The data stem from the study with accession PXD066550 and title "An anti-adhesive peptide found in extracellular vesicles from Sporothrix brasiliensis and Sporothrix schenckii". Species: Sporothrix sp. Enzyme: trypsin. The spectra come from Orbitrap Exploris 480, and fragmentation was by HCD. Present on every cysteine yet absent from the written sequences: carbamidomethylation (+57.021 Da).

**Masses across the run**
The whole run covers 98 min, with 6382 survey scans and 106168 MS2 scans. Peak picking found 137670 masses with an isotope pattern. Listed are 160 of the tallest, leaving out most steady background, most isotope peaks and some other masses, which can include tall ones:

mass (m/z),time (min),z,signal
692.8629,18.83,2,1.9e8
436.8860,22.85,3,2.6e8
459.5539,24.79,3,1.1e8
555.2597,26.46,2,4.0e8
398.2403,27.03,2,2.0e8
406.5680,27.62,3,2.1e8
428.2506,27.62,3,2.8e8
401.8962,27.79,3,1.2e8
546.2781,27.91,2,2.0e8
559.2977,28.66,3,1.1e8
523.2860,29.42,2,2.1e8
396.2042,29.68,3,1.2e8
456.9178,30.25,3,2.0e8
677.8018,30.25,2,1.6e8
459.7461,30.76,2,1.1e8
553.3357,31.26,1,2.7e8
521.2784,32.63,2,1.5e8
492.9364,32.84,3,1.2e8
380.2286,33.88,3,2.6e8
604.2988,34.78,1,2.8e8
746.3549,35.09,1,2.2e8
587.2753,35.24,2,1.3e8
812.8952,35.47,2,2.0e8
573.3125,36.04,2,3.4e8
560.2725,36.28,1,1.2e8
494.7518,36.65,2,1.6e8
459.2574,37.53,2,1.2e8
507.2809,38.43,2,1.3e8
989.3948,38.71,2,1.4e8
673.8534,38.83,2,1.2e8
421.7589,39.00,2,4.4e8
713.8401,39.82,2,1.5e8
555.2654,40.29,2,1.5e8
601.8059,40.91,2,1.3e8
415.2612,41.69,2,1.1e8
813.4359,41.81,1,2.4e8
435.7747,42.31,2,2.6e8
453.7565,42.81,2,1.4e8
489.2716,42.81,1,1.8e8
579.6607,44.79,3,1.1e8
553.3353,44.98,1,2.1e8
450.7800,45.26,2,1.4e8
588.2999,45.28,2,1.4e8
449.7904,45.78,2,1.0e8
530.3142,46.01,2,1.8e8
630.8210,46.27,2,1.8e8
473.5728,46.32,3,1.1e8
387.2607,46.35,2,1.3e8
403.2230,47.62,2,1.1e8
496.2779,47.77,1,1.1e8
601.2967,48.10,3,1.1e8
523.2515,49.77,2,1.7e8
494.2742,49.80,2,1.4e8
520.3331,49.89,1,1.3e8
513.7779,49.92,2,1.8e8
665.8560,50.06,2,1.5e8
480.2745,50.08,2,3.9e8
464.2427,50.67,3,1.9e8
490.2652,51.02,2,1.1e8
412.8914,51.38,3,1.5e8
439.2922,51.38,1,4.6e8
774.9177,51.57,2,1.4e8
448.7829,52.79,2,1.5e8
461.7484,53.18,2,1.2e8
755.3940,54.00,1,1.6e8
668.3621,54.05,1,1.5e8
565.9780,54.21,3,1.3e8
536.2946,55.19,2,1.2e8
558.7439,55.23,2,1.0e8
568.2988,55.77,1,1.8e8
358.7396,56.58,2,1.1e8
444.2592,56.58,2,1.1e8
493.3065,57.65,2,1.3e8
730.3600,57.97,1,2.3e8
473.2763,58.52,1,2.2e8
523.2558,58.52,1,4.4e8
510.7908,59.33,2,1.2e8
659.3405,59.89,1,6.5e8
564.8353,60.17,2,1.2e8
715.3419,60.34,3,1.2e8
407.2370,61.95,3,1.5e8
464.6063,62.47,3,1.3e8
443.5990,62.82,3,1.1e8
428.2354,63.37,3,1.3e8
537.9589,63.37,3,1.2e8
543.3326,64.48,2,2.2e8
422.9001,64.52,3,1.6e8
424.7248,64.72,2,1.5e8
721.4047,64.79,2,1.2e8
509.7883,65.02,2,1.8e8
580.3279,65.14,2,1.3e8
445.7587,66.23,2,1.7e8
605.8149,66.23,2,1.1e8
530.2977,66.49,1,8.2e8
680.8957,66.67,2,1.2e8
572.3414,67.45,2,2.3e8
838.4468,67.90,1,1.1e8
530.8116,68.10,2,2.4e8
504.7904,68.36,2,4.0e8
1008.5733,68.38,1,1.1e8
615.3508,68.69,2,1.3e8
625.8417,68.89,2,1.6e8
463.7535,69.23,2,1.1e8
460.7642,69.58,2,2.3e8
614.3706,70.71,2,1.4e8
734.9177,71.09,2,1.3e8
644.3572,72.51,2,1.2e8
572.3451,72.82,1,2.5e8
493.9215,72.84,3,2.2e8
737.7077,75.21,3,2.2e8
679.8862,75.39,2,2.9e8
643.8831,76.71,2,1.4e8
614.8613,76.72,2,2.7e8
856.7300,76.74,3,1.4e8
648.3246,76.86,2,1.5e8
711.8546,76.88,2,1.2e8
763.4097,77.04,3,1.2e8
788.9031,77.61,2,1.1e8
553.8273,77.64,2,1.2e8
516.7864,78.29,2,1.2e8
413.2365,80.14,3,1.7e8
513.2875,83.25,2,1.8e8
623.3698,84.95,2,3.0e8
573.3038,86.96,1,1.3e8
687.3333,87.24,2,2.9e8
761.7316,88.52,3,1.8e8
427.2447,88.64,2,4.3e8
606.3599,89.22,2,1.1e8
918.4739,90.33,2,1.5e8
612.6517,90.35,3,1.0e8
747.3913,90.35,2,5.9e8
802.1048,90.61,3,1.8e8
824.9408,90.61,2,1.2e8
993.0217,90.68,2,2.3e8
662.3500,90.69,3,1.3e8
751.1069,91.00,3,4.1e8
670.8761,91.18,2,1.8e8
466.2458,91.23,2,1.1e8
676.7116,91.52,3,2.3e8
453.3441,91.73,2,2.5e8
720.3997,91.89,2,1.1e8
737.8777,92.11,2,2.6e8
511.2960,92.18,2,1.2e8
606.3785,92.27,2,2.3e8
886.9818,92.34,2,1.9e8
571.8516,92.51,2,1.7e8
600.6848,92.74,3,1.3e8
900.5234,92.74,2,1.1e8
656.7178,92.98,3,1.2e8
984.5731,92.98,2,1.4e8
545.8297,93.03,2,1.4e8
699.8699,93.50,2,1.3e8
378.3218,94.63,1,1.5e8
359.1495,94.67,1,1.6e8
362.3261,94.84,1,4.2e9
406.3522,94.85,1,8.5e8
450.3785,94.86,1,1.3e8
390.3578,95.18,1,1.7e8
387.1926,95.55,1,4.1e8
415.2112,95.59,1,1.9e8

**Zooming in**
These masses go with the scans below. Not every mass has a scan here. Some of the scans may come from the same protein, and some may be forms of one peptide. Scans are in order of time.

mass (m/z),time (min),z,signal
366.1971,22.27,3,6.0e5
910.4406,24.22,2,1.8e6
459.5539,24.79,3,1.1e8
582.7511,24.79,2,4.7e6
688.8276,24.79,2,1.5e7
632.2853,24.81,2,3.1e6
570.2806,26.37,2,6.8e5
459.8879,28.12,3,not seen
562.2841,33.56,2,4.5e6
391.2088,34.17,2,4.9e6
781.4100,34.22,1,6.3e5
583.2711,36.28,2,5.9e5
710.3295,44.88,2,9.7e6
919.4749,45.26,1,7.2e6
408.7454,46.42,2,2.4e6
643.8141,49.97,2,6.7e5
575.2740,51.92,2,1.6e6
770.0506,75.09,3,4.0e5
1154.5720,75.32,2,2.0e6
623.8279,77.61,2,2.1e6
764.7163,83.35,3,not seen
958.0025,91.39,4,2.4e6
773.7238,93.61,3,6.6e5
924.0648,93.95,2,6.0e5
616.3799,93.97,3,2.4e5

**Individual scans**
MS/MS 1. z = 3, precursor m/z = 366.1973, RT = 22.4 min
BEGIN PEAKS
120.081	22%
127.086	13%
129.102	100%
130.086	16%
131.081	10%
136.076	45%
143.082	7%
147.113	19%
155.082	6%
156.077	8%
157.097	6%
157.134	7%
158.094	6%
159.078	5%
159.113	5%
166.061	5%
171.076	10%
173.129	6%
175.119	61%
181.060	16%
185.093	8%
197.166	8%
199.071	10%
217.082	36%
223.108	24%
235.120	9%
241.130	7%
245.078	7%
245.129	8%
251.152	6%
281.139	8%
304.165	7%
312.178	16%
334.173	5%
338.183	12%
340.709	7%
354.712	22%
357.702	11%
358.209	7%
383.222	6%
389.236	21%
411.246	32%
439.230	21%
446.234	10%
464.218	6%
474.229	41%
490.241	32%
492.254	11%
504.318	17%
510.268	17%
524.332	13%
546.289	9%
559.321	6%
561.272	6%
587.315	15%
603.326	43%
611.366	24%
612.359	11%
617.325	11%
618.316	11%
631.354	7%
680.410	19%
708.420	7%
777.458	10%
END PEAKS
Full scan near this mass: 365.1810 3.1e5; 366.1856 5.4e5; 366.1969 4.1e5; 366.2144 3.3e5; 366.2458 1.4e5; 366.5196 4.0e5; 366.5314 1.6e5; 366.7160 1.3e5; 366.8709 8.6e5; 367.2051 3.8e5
Proposed peptides:
1. TRSELATYR: 99%
From: ATP synthase F0 (SEUCBS140593_001831, A0ABP0B1G6, Sporothrix eucalyptigena)
Peak identities: 136.076 (immonium Y) | 158.094 (y1-17) | 175.119 (y1) | 241.130 (b2-17) | 312.178 (y5(2+)) | 338.183 (y2) | 439.230 (y3) | 446.234 (a4) | 474.229 (b4) | 492.254 (y4-18) | 510.268 (y4) | 559.321 (a5) | 587.315 (b5)

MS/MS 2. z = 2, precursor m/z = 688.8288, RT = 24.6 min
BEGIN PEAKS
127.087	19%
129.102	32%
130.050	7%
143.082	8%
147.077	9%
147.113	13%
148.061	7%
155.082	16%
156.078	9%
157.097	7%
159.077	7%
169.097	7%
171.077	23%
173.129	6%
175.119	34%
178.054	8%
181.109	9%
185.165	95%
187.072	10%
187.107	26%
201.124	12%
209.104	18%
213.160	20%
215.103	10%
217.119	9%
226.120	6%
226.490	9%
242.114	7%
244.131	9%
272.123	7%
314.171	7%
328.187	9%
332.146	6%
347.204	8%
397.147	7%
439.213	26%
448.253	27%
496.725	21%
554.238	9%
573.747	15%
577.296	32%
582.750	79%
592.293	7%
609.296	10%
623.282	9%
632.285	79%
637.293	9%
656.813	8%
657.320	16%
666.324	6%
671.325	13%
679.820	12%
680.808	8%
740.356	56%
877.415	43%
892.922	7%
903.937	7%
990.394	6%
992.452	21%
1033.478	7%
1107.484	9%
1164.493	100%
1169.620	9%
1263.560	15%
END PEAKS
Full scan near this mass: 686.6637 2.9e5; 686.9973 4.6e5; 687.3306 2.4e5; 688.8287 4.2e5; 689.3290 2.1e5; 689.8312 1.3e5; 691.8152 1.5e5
Proposed peptides:
1. IVGDDHYETATR: 99%
From: ATP synthase subunit beta (ATP2, A0ABP0BD72, Sporothrix eucalyptigena)
Peak identities: 129.102 (internal VG-28) | 157.097 (internal VG) | 175.119 (y1) | 185.165 (a2) | 213.160 (b2) | 272.123 (internal VGD) | 347.204 (y3) | 439.213 (y7(2+)) | 448.253 (y4) | 496.725 (y8(2+)) | 554.238 (y9(2+)) | 573.747 (y10-18(2+)) | 577.296 (y5) | 582.750 (y10(2+)) | 609.296 (a6) | 623.282 (y11-18(2+)) | 632.285 (y11(2+)) | 637.293 (b6) | 679.820 (prec-18(2+)) | 740.356 (y6) | 877.415 (y7) | 992.452 (y8) | 1107.484 (y9) | 1164.493 (y10) | 1263.560 (y11)

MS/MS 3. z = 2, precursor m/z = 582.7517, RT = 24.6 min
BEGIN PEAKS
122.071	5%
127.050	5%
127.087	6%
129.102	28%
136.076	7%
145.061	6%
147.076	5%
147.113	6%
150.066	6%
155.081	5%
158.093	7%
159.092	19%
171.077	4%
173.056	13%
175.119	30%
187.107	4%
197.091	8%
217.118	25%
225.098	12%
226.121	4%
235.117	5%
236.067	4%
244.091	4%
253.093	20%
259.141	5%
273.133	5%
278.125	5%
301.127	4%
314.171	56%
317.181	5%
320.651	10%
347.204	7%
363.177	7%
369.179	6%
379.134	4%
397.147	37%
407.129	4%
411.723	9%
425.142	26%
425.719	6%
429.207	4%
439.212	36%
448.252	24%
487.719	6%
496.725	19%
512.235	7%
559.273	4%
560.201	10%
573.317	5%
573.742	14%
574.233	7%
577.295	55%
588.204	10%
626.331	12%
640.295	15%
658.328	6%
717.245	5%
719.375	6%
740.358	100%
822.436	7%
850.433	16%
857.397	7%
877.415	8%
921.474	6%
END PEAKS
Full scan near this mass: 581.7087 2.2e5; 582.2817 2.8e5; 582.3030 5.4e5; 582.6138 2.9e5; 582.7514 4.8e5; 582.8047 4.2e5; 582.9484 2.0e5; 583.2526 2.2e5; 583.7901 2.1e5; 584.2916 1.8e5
Compared with scan 2, this peptide measures about 212.15 Da lighter. The two peak together, so the shorter may have broken off the longer in the ion source. The peaks in common include scan 2's y1, y3, y4, y5, y6, y7, y7(2+) and y8(2+). Shifted by that mass: that scan's b6 to 425.142 (b4 here).
Proposed peptides:
1. GDDHYETATR: 99%
From: ATP synthase subunit beta (ATP2, A0ABP0BD72, Sporothrix eucalyptigena)
Peak identities: 136.076 (immonium Y) | 145.061 (a2) | 158.093 (y1-17) | 173.056 (b2) | 175.119 (y1) | 225.098 (internal DH-28) | 253.093 (internal DH) | 259.141 (y2-17) | 273.133 (internal HY-28) | 301.127 (internal HY) | 347.204 (y3) | 397.147 (a4) | 407.129 (b4-18) | 425.142 (b4) | 439.212 (y7(2+)) | 448.252 (y4) | 487.719 (y8-18(2+)) | 496.725 (y8(2+)) | 573.742 (prec-18(2+)) | 574.233 (prec-17(2+)) | 577.295 (y5) | 588.204 (b5) | 717.245 (b6) | 740.358 (y6) | 877.415 (y7)

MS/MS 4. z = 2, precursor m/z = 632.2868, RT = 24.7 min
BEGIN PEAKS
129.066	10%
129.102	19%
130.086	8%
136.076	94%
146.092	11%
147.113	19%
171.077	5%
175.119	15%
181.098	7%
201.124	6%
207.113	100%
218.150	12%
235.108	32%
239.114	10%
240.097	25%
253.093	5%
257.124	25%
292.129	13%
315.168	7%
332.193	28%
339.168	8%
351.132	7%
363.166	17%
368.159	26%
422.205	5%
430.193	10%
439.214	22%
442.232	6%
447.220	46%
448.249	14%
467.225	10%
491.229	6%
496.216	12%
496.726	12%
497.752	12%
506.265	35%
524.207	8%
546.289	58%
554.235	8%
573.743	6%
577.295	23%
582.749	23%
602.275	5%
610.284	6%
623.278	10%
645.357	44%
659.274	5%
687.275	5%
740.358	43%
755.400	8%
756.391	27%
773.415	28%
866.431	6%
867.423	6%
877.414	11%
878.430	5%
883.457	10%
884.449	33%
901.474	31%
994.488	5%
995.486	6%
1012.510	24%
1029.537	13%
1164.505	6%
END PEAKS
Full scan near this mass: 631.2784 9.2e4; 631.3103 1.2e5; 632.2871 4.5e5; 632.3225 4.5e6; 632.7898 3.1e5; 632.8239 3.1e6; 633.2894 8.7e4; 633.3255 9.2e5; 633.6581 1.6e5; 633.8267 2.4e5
Against scan 3, the neutral mass is about 99.07 Da heavier. The two peak together, so the shorter may have broken off the longer in the ion source. Recurring here: that scan's y1, y4, y5, y6, y7, y7(2+) and y8(2+). Moved by the same mass: that scan's b4 to 524.207 (b5 here), b5 to 687.275 (b6 here).
Proposed peptides:
1. VGDDHYETATR: 99%
From: ATP synthase subunit beta (ATP2, A0ABP0BD72, Sporothrix eucalyptigena)
Peak identities: 129.102 (a2) | 136.076 (immonium Y) | 175.119 (y1) | 439.214 (y7(2+)) | 448.249 (y4) | 496.216 (a5) | 496.726 (y8(2+)) | 524.207 (b5) | 554.235 (y9(2+)) | 573.743 (y10-18(2+)) | 577.295 (y5) | 582.749 (y10(2+)) | 623.278 (prec-18(2+)) | 659.274 (a6) | 687.275 (b6) | 740.358 (y6) | 877.414 (y7) | 1164.505 (y10)

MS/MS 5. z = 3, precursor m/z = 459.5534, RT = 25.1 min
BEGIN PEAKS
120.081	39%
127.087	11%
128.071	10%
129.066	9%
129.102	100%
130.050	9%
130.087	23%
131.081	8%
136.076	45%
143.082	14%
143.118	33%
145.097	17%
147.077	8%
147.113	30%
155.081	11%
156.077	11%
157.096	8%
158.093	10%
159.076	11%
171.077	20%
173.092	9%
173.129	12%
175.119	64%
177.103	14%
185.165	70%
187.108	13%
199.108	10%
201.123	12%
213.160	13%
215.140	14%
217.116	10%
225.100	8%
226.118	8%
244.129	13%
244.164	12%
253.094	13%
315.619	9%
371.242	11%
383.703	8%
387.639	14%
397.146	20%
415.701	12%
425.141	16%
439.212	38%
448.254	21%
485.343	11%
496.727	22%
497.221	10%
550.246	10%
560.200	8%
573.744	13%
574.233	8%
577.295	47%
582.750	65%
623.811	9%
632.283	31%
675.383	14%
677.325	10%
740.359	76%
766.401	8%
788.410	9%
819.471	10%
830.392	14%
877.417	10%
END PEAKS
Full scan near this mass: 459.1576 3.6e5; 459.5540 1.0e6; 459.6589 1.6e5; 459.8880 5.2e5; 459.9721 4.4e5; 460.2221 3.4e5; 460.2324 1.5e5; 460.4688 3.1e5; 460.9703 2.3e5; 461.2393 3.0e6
Same neutral mass as scan 2, in a different charge state. Recurring here: that scan's y4, y5, y6, y7, y7(2+), y8(2+), y10(2+) and y11(2+).
Proposed peptides:
1. IVGDDHYETATR: 99%
From: ATP synthase subunit beta (ATP2, A0ABP0BD72, Sporothrix eucalyptigena)
Peak identities: 129.102 (internal VG-28) | 136.076 (immonium Y) | 145.097 (internal TA-28) | 155.081 (internal TA-18) | 157.096 (internal VG) | 158.093 (y1-17) | 173.092 (internal TA) | 175.119 (y1) | 185.165 (a2) | 213.160 (b2) | 225.100 (internal DH-28) | 253.094 (internal DH) | 425.141 (internal GDDH) | 439.212 (y7(2+)) | 448.254 (y4) | 496.727 (y8(2+)) | 573.744 (y10-18(2+)) | 574.233 (y10-17(2+)) | 577.295 (y5) | 582.750 (y10(2+)) | 632.283 (y11(2+)) | 740.359 (y6) | 877.417 (y7)

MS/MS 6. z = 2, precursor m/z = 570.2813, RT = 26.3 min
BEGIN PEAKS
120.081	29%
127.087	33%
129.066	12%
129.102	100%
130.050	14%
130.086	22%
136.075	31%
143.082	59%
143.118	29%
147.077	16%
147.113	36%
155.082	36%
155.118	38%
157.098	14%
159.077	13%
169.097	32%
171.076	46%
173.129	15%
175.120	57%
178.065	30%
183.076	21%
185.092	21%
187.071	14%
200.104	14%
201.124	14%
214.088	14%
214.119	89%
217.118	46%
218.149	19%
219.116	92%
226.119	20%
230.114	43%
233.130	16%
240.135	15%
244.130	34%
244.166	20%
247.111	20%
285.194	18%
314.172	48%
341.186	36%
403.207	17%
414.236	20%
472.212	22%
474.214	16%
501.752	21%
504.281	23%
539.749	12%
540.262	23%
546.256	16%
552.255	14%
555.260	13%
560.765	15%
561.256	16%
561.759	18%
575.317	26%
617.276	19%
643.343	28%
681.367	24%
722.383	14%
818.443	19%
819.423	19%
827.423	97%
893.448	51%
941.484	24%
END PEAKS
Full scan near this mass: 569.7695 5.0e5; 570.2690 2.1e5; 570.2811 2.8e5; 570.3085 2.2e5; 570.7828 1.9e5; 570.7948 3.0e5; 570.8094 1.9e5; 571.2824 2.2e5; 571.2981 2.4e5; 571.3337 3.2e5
Proposed peptides:
1. M(ox)VGNFASAQAK: 99%
From: ATP synthase subunit beta (ATP2, A0ABP0BD72, Sporothrix eucalyptigena)
Peak identities: 120.081 (immonium F) | 129.102 (y1-18) | 130.086 (y1-17) | 147.113 (y1) | 201.124 (y2-17) | 218.149 (y2) | 219.116 (a2) | 230.114 (internal ASA) | 240.135 (b3-64) | 244.130 (y5-17(2+)) | 247.111 (b2) | 504.281 (y5) | 575.317 (y6) | 722.383 (y7) | 893.448 (y9)

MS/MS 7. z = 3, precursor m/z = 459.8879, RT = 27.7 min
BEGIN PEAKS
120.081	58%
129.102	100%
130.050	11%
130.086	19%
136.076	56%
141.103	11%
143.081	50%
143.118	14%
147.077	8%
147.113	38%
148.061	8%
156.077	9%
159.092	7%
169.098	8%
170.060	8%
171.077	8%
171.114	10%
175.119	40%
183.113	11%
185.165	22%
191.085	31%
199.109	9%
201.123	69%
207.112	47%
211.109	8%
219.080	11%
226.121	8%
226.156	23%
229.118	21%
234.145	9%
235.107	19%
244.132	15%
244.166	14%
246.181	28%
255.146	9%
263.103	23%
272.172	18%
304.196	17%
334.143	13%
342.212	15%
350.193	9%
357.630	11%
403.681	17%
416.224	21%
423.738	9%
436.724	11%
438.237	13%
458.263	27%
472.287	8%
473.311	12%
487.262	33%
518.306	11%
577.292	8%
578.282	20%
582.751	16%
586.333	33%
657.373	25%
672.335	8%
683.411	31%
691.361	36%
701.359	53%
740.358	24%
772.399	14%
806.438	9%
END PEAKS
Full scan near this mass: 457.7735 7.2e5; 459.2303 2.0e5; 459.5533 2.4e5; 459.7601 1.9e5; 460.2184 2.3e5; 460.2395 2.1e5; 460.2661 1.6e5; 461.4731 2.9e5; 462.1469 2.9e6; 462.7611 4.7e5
Proposed peptides:
1. IVGDDHYETATR with an M+1 precursor: 65%
From: ATP synthase subunit beta (ATP2, A0ABP0BD72, Sporothrix eucalyptigena), if the peptide is right
Peak identities: 136.076 (immonium Y) | 175.119 (y1) | 185.165 (a2) | 577.292 (y5) | 582.751 (y10(2+)) | 740.358 (y6)

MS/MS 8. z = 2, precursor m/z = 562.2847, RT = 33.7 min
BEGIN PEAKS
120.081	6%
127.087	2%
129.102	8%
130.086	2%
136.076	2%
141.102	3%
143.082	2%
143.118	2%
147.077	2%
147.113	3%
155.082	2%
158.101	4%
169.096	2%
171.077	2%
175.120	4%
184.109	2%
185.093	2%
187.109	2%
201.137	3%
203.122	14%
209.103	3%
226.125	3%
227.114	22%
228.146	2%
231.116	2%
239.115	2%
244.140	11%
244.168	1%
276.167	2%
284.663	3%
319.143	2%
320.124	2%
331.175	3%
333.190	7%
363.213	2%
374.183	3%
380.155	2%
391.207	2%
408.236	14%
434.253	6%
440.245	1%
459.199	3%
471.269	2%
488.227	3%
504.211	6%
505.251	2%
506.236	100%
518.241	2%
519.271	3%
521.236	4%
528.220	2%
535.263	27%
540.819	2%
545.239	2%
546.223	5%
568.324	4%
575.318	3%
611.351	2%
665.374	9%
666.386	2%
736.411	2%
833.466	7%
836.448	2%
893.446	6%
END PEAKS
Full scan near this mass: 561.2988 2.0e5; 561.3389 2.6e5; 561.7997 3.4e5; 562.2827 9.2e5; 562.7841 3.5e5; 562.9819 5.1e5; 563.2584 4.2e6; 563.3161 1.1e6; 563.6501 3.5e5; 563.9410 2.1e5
Proposed peptides:
1. MVGNFASAQAK: 35%
From: ATP synthase subunit beta (ATP2, A0ABP0BD72, Sporothrix eucalyptigena), if the peptide is right
Peak identities: 120.081 (immonium F) | 129.102 (y1-18) | 130.086 (y1-17) | 147.113 (y1) | 203.122 (a2) | 231.116 (b2) | 575.318 (y6) | 893.446 (y9)

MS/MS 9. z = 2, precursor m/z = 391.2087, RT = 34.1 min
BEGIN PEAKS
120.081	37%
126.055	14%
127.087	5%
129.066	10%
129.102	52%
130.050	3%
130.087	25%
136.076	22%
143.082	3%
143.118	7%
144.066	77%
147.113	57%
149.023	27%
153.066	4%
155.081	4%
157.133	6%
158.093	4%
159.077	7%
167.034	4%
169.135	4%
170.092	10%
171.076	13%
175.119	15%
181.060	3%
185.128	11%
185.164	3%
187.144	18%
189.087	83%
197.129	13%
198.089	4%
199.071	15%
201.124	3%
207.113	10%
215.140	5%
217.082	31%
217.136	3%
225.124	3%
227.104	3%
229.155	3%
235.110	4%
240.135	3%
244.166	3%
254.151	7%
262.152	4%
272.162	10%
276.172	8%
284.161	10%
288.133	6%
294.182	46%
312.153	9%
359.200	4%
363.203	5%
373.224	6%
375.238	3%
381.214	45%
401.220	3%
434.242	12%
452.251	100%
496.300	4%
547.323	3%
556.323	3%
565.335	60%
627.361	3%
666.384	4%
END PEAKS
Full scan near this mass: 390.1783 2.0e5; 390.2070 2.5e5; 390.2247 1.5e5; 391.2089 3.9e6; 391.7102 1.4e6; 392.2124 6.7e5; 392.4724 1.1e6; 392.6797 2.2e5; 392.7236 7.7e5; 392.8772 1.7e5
Proposed peptides:
1. DTIASFK: 99%
From: ATP synthase subunit beta (ATP2, A0ABP0BD72, Sporothrix eucalyptigena)
Peak identities: 120.081 (immonium F) | 129.102 (y1-18) | 130.087 (y1-17) | 147.113 (y1) | 157.133 (internal IA-28) | 159.077 (internal AS) | 185.128 (internal IA) | 187.144 (internal TI-28) | 189.087 (a2) | 197.129 (internal TI-18) | 199.071 (b2-18) | 207.113 (internal SF-28) | 215.140 (internal TI) | 217.082 (b2) | 235.110 (internal SF) | 254.151 (internal IAS-18) | 272.162 (internal IAS) | 276.172 (y2-18) | 294.182 (y2) | 312.153 (b3-18) | 363.203 (y3-18) | 381.214 (y3) | 434.242 (y4-18) | 452.251 (y4) | 547.323 (y5-18) | 565.335 (y5) | 666.384 (y6)

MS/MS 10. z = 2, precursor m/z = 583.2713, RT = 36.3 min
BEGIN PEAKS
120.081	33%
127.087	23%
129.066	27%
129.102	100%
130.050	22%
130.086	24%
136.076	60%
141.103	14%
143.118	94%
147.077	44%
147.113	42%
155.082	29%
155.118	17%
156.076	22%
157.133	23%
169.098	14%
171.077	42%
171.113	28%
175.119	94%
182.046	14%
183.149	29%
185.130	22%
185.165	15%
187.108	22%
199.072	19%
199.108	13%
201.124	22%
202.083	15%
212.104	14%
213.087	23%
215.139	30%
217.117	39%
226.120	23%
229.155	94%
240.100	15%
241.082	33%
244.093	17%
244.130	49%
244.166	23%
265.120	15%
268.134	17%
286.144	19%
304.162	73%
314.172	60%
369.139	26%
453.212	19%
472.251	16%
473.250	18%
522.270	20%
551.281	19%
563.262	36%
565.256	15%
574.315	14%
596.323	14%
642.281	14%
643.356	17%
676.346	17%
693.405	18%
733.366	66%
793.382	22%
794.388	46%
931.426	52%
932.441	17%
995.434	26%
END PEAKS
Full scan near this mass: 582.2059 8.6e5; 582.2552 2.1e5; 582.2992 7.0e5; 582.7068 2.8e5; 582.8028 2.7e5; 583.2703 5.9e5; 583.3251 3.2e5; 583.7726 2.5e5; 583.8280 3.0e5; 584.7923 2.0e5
Proposed peptides:
1. AVDM(ox)GLMQER: 99%
From: ATP synthase subunit beta (ATP2, A0ABP0BD72, Sporothrix eucalyptigena)
Peak identities: 143.118 (a2) | 171.113 (b2) | 175.119 (y1) | 286.144 (b3) | 304.162 (y2) | 563.262 (y4) | 676.346 (y5) | 733.366 (y6) | 931.426 (y8-64) | 995.434 (y8)

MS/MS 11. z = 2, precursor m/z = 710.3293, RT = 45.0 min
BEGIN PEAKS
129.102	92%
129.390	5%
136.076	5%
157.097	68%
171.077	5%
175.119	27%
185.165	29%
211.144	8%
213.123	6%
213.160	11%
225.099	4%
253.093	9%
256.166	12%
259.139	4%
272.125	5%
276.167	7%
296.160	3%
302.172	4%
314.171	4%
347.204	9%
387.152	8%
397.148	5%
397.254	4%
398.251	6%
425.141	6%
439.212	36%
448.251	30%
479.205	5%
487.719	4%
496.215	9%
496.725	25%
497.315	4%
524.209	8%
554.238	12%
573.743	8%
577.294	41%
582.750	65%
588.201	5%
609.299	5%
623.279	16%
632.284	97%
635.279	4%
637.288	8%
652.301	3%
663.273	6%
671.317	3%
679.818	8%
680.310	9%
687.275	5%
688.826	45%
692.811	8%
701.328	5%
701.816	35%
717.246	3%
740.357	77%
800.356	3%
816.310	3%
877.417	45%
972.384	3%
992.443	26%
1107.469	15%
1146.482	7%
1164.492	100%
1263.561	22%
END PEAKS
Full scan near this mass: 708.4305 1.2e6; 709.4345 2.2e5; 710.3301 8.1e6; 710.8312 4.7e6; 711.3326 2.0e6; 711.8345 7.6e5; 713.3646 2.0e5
Against scan 2, the neutral mass is about 43.00 Da heavier. The peaks in common include that scan's y8, y8(2+), y9, y9(2+), y10, y10(2+), y11 and y11(2+). Shifted by that mass: scan 2's b2 to 256.166.
Proposed peptides:
1. (carb)-IVGDDHYETATR: 85%
From: ATP synthase subunit beta (ATP2, A0ABP0BD72, Sporothrix eucalyptigena)
Peak identities: 129.102 (a1) | 136.076 (immonium Y) | 157.097 (b1) | 175.119 (y1) | 225.099 (internal DH-28) | 253.093 (internal DH) | 256.166 (b2) | 259.139 (y2-17) | 272.125 (internal VGD) | 276.167 (y2) | 347.204 (y3) | 387.152 (internal VGDD) | 425.141 (internal GDDH) | 439.212 (y7(2+)) | 448.251 (y4) | 487.719 (y8-18(2+)) | 496.725 (y8(2+)) | 554.238 (y9(2+)) | 573.743 (y10-18(2+)) | 577.294 (y5) | 582.750 (y10(2+)) | 623.279 (b11(2+)) | 632.284 (y11(2+)) | 701.328 (prec-18(2+)) | 701.816 (prec-17(2+)) | 740.357 (y6) | 877.417 (y7) | 992.443 (y8) | 1107.469 (y9) | 1146.482 (y10-18) | 1164.492 (y10) | 1263.561 (y11)

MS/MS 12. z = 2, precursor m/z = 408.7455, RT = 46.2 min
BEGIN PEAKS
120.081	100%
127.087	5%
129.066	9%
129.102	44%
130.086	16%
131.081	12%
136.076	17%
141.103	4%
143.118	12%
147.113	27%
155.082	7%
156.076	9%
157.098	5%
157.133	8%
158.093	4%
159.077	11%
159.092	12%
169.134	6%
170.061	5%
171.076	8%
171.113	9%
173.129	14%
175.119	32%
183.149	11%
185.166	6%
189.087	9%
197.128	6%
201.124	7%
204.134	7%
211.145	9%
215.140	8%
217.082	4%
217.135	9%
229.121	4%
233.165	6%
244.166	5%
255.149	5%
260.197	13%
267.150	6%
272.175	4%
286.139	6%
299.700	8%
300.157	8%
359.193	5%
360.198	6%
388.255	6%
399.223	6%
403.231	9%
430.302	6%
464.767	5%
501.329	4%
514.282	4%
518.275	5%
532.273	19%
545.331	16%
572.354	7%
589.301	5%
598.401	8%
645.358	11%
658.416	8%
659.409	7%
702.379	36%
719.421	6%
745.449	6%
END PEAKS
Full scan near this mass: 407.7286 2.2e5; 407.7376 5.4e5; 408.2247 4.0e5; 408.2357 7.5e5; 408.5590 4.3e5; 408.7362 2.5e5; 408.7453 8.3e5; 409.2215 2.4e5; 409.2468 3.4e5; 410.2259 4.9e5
Proposed peptides:
1. ASLDAVLK: 95%
From: Amino acid transporter transmembrane domain-containing protein (SEUCBS140593_004915, A0ABP0BTU5, Sporothrix eucalyptigena)
Peak identities: 129.102 (y1-18) | 130.086 (y1-17) | 131.081 (a2) | 147.113 (y1) | 159.077 (b2) | 244.166 (a3) | 260.197 (y2) | 430.302 (y4) | 545.331 (y5) | 658.416 (y6) | 745.449 (y7)

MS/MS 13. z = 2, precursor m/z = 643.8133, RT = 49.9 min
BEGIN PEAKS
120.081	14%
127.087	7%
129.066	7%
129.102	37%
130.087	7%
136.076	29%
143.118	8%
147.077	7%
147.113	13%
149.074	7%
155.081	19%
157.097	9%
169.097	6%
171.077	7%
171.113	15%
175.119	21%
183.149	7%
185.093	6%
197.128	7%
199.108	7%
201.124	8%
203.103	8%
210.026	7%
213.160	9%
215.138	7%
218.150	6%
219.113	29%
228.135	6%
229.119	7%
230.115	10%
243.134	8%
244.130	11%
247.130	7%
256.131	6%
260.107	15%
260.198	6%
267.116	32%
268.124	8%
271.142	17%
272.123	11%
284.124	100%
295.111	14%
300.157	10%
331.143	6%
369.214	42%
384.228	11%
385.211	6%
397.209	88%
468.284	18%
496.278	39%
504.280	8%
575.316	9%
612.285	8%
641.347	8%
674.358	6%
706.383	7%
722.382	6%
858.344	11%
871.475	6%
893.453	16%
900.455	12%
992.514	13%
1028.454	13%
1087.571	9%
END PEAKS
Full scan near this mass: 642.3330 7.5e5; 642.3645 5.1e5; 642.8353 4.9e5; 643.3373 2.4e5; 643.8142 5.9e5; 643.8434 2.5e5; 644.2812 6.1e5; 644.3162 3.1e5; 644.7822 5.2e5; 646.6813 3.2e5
Against scan 6, this peptide measures about 147.06 Da heavier. The peaks in common include scan 6's y1, y2, y5, y6, y7 and y9.
Proposed peptides:
1. YMVGNFASAQAK: 95%
From: ATP synthase subunit beta (ATP2, A0ABP0BD72, Sporothrix eucalyptigena)
Peak identities: 120.081 (immonium F) | 129.102 (y1-18) | 130.087 (y1-17) | 136.076 (immonium Y) | 147.113 (y1) | 201.124 (y2-17) | 218.150 (y2) | 267.116 (a2) | 295.111 (b2) | 504.280 (y5) | 575.316 (y6) | 722.382 (y7) | 893.453 (y9) | 992.514 (y10)

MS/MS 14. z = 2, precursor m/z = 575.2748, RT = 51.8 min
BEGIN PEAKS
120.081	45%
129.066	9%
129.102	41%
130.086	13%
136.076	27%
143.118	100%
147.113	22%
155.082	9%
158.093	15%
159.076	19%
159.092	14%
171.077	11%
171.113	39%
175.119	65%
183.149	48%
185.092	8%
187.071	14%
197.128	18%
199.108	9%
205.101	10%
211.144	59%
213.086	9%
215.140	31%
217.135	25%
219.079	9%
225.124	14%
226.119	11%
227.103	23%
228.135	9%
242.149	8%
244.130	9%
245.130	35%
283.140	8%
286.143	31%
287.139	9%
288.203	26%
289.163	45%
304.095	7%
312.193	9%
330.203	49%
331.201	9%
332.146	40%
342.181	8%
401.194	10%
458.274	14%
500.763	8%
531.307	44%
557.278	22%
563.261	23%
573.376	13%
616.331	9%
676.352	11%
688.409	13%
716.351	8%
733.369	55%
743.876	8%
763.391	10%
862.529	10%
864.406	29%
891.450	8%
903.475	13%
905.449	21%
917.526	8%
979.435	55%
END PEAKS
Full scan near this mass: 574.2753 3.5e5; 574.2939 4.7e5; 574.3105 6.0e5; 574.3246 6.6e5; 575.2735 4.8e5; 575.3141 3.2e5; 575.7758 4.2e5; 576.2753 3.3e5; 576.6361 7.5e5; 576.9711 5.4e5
Against scan 10, the neutral mass is about 15.99 Da lighter. The peaks in common include that scan's b2, b3, y1, y4, y5 and y6. Shifted by that mass: that scan's y8 to 979.435.
Proposed peptides:
1. AVDMGLMQER: 99%
From: ATP synthase subunit beta (ATP2, A0ABP0BD72, Sporothrix eucalyptigena)
Peak identities: 143.118 (a2) | 158.093 (y1-17) | 171.113 (b2) | 175.119 (y1) | 286.143 (b3) | 287.139 (y2-17) | 304.095 (internal DMG) | 563.261 (y4) | 676.352 (y5) | 733.369 (y6) | 864.406 (y7) | 979.435 (y8)

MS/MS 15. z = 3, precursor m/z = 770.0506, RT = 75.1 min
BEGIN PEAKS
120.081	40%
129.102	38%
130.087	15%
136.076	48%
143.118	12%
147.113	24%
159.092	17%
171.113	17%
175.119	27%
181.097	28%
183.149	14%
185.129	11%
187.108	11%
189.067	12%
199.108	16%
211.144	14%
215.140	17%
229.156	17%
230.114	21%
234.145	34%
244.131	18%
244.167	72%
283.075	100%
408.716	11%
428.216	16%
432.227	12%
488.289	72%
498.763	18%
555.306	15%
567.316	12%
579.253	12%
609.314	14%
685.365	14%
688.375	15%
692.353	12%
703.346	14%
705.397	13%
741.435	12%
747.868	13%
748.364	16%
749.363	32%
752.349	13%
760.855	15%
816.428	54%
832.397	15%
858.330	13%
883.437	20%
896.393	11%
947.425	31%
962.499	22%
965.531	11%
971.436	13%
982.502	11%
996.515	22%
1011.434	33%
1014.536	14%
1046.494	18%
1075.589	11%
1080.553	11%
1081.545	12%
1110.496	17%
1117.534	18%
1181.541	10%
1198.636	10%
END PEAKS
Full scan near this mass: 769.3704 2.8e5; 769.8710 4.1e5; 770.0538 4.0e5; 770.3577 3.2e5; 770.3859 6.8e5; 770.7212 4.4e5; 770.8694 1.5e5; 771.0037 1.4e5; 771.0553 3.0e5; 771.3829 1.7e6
Proposed peptides:
1. IPSAVGYQPTLAVDM(ox)GLM(ox)QER: 99%
From: ATP synthase subunit beta (ATP2, A0ABP0BD72, Sporothrix eucalyptigena)
Peak identities: 136.076 (immonium Y) | 175.119 (y1) | 183.149 (a2) | 211.144 (b2) | 432.227 (y3) | 579.253 (y4) | 685.365 (y6-64) | 688.375 (b7) | 692.353 (y5) | 749.363 (y6) | 816.428 (b8) | 832.397 (y7-64) | 896.393 (y7) | 947.425 (y8-64) | 996.515 (b10-18) | 1011.434 (y8) | 1014.536 (b10) | 1046.494 (y9-64) | 1110.496 (y9) | 1117.534 (y10-64) | 1181.541 (y10) | 1198.636 (b12)

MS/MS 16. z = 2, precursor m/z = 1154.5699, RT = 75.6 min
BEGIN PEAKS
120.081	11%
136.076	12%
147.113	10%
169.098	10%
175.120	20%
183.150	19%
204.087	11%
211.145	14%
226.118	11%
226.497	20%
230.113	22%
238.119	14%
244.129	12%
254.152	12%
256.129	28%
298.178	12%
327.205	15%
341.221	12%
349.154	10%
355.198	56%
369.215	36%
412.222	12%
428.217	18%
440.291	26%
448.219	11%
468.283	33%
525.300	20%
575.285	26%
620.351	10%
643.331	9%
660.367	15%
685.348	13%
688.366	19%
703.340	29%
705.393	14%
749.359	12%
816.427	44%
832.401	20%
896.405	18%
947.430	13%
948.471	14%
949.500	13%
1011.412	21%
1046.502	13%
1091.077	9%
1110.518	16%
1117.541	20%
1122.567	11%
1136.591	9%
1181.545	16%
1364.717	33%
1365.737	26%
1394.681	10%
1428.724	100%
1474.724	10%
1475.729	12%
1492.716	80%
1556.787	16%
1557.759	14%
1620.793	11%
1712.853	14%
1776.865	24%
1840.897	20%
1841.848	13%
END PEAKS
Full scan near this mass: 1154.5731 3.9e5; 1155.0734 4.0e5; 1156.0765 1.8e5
The same neutral mass as scan 15, in a different charge state. Recurring here: that scan's b2, b7, b8, y1, y6, y7, y8 and y10.
Proposed peptides:
1. IPSAVGYQPTLAVDM(ox)GLM(ox)QER: 99%
From: ATP synthase subunit beta (ATP2, A0ABP0BD72, Sporothrix eucalyptigena)
Peak identities: 136.076 (immonium Y) | 175.120 (y1) | 183.150 (a2) | 211.145 (b2) | 238.119 (internal PSA-18) | 256.129 (internal PSA) | 298.178 (b3) | 341.221 (a4) | 349.154 (internal GYQ) | 355.198 (internal PSAV) | 369.215 (b4) | 412.222 (internal PSAVG) | 440.291 (a5) | 448.219 (internal VGYQ) | 468.283 (b5) | 525.300 (b6) | 575.285 (internal PSAVGY) | 688.366 (b7) | 749.359 (y6) | 816.427 (b8) | 832.401 (y7-64) | 896.405 (y7) | 947.430 (y8-64) | 1011.412 (y8) | 1046.502 (y9-64) | 1117.541 (y10-64) | 1122.567 (prec-64(2+)) | 1181.545 (y10) | 1428.724 (y13-64) | 1474.724 (y13-18) | 1475.729 (y13-18 isotope) | 1492.716 (y13) | 1556.787 (y14-64) | 1620.793 (y14) | 1712.853 (b17-17) | 1776.865 (y16-64)

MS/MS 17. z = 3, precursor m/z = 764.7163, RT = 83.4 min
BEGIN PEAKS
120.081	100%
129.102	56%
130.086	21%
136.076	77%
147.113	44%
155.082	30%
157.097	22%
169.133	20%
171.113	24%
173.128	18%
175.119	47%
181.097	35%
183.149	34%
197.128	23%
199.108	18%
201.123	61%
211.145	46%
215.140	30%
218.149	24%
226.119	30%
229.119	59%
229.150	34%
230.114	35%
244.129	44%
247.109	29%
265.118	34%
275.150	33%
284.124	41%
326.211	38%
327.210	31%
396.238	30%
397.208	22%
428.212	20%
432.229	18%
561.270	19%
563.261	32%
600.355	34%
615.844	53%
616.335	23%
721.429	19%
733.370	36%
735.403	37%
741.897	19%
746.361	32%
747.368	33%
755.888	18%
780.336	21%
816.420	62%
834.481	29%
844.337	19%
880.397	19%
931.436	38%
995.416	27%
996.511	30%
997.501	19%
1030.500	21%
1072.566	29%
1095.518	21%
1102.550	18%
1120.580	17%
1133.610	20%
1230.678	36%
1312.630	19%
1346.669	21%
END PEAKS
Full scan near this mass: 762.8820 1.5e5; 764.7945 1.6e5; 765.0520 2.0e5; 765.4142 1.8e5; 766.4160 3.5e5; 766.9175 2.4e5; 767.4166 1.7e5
Compared with scan 16, this peptide measures about 16.00 Da lighter. Shared peaks include scan 16's b2, b8 and y1. Shifted by that mass: that scan's y6 to 733.370, y7 to 880.397, y8 to 995.416.
Proposed peptides:
1. IPSAVGYQPTLAVDM(ox)GLMQER: 90%
From: ATP synthase subunit beta (ATP2, A0ABP0BD72, Sporothrix eucalyptigena)
Peak identities: 136.076 (immonium Y) | 175.119 (y1) | 183.149 (a2) | 211.145 (b2) | 432.229 (y3) | 563.261 (y4) | 733.370 (y6) | 816.420 (b8) | 880.397 (y7) | 931.436 (y8-64) | 995.416 (y8) | 996.511 (b10-18) | 997.501 (b10-17) | 1030.500 (y9-64)

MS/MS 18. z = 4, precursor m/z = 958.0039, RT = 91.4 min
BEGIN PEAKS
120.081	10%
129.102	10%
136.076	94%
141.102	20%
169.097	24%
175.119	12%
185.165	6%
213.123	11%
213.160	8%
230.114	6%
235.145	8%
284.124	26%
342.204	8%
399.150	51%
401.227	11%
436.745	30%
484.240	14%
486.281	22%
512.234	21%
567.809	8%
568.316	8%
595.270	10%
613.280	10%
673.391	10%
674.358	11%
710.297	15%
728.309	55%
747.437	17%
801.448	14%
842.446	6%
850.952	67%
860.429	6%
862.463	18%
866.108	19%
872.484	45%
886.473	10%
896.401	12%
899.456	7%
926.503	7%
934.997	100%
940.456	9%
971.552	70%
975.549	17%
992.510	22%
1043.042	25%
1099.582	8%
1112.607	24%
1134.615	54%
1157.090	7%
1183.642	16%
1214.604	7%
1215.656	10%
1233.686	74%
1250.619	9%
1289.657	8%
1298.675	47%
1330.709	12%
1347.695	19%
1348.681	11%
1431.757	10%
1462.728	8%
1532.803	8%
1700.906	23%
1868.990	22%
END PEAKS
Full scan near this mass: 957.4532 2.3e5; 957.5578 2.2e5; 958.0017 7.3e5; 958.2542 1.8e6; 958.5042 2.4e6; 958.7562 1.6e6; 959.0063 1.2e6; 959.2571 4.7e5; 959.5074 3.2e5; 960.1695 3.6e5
Proposed peptides:
1. KGSITSVQAVYVPADDLTDPAPATTFAHLDATTVLSR: 90%
From: ATP synthase subunit beta (ATP2, A0ABP0BD72, Sporothrix eucalyptigena)
Peak identities: 120.081 (immonium F) | 136.076 (immonium Y) | 169.097 (b2-17) | 175.119 (y1) | 185.165 (internal VL-28) | 213.160 (internal VL) | 235.145 (b5-18(2+)) | 284.124 (internal PAD) | 399.150 (internal PADD) | 401.227 (b8(2+)) | 436.745 (b9(2+)) | 486.281 (b10(2+)) | 512.234 (internal PADDL) | 567.809 (b11(2+)) | 568.316 (b11(2+) isotope) | 613.280 (internal PADDLT) | 673.391 (b7) | 747.437 (y7) | 801.448 (b8) | 842.446 (y16-17(2+)) | 850.952 (y16(2+)) | 862.463 (y8) | 866.108 (y25(3+)) | 872.484 (b9) | 886.473 (y17(2+)) | 934.997 (y18(2+)) | 971.552 (b10) | 975.549 (y9) | 992.510 (y19(2+)) | 1043.042 (y20(2+)) | 1099.582 (y21(2+)) | 1112.607 (y10) | 1134.615 (b11) | 1157.090 (y22(2+)) | 1183.642 (y11) | 1214.604 (y23(2+)) | 1233.686 (b12) | 1330.709 (y12) | 1431.757 (y13) | 1532.803 (y14) | 1700.906 (y16) | 1868.990 (y18)

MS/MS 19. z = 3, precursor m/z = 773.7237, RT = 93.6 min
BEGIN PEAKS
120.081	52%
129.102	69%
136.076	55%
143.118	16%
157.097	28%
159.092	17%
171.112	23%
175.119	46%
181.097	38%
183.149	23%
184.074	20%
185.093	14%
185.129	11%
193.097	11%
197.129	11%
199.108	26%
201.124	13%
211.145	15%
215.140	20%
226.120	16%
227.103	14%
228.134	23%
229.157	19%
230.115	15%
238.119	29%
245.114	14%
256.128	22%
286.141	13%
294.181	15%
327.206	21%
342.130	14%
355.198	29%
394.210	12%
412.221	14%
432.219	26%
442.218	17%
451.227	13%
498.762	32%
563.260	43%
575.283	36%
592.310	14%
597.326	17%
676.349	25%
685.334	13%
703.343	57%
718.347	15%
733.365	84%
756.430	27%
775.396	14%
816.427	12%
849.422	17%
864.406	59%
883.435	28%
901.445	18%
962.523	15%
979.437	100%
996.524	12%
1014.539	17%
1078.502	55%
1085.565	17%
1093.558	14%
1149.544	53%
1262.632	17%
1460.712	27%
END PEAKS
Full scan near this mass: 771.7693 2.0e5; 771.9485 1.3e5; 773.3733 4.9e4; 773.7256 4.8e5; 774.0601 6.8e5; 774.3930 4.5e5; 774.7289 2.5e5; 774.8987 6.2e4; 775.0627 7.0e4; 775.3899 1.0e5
Compared with scan 17, the neutral mass is about 27.02 Da heavier. The peaks in common include scan 17's y1, y3, y4 and y6.
Proposed peptides:
1. (carb)-IPSAVGYQPTLAVDMGLMQER: 75%
From: ATP synthase subunit beta (ATP2, A0ABP0BD72, Sporothrix eucalyptigena), if the peptide is right
Peak identities: 129.102 (a1) | 136.076 (immonium Y) | 143.118 (internal AV-28) | 157.097 (b1) | 171.112 (internal AV) | 175.119 (y1) | 181.097 (internal PT-18) | 185.093 (internal PS) | 185.129 (internal LA) | 197.129 (internal TL-18) | 199.108 (internal PT) | 215.140 (internal TL) | 226.120 (internal QP) | 228.134 (internal AVG) | 238.119 (internal PSA-18) | 256.128 (internal PSA) | 286.141 (internal AVD) | 355.198 (internal PSAV) | 394.210 (b4-18) | 412.221 (b4) | 432.219 (y3) | 563.260 (y4) | 575.283 (y10(2+)) | 597.326 (internal PTLAVD) | 676.349 (y5) | 733.365 (y6) | 864.406 (y7) | 979.437 (y8) | 1078.502 (y9) | 1149.544 (y10) | 1262.632 (y11) | 1460.712 (y13)

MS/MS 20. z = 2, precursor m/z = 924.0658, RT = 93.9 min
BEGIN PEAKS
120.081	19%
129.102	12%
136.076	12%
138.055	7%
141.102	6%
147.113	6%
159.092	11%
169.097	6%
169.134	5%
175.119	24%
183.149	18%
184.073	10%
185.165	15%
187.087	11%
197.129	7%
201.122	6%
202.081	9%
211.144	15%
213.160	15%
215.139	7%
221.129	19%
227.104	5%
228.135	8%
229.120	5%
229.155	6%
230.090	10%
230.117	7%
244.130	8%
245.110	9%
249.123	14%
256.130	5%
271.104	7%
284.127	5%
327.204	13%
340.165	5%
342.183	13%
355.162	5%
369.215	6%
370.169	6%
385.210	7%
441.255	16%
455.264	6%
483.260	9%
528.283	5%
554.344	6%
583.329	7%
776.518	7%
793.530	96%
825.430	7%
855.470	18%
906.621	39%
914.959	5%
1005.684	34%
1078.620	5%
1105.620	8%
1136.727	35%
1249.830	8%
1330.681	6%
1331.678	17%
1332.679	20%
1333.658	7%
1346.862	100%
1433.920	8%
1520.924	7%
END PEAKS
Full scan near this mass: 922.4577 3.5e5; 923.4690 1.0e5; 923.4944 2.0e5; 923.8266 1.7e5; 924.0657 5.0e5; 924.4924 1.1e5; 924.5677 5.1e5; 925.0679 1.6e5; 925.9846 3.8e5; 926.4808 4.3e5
Proposed peptides:
1. VLNSSPIMVIPPLVLVR: 99%
From: Sidoreflexin (fsf1, A0ABP0BI49, Sporothrix eucalyptigena)
Peak identities: 175.119 (y1) | 183.149 (internal PI-28) | 184.073 (internal NS-18) | 185.165 (a2) | 202.081 (internal NS) | 211.144 (internal PI) | 213.160 (b2) | 228.135 (internal LN) | 327.204 (b3) | 342.183 (internal PIM) | 385.210 (internal SSPI) | 441.255 (internal PIMV) | 483.260 (b5-18) | 793.530 (y7) | 825.430 (b8-17) | 906.621 (y8) | 1005.684 (y9) | 1136.727 (y10) | 1346.862 (y12) | 1520.924 (y14)

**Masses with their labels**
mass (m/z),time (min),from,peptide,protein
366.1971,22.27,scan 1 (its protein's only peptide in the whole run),TRSELATYR,ATP synthase F0 (A0ABP0B1G6) (rests on one peptide)
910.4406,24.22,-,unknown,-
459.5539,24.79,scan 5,IVGDDHYETATR,ATP2
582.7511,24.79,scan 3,GDDHYETATR,ATP2
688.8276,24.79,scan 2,IVGDDHYETATR,ATP2
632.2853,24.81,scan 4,VGDDHYETATR,ATP2
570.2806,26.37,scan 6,M(ox)VGNFASAQAK,ATP2
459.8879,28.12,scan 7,IVGDDHYETATR with an M+1 precursor (uncertain),"ATP2, if the peptide is right"
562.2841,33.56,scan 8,MVGNFASAQAK (only a guess),"ATP2, if the peptide is right"
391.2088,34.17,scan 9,DTIASFK,ATP2
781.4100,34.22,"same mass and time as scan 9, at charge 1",DTIASFK,ATP2
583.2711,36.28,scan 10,AVDM(ox)GLMQER,ATP2
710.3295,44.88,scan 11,(carb)-IVGDDHYETATR,ATP2
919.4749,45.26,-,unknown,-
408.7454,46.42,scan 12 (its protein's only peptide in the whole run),ASLDAVLK,Amino acid transporter transmembrane domain-containing protein (A0ABP0BTU5) (rests on one peptide)
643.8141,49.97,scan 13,YMVGNFASAQAK,ATP2
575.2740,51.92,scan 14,AVDMGLMQER,ATP2
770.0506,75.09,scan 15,IPSAVGYQPTLAVDM(ox)GLM(ox)QER,ATP2
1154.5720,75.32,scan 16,IPSAVGYQPTLAVDM(ox)GLM(ox)QER,ATP2
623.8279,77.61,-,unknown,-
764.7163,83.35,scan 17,IPSAVGYQPTLAVDM(ox)GLMQER,ATP2
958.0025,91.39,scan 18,KGSITSVQAVYVPADDLTDPAPATTFAHLDATTVLSR,ATP2
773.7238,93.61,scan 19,(carb)-IPSAVGYQPTLAVDMGLMQER (uncertain),"ATP2, if the peptide is right"
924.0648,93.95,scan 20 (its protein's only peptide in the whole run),VLNSSPIMVIPPLVLVR,fsf1 (rests on one peptide)
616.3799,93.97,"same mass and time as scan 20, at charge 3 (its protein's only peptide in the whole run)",VLNSSPIMVIPPLVLVR,fsf1 (rests on one peptide)

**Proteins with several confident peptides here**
- Scans 2, 3, 4, 5, 6, 9, 10, 11, 13, 14, 15, 16, 17 and 18: 9 peptides of ATP synthase subunit beta (ATP2, A0ABP0BD72, Sporothrix eucalyptigena). These scans cover residues 312-332, 338-374, 399-410, 473-479 and 495-506 of its 517 residues. Scans 7, 8 and 19 may belong here too.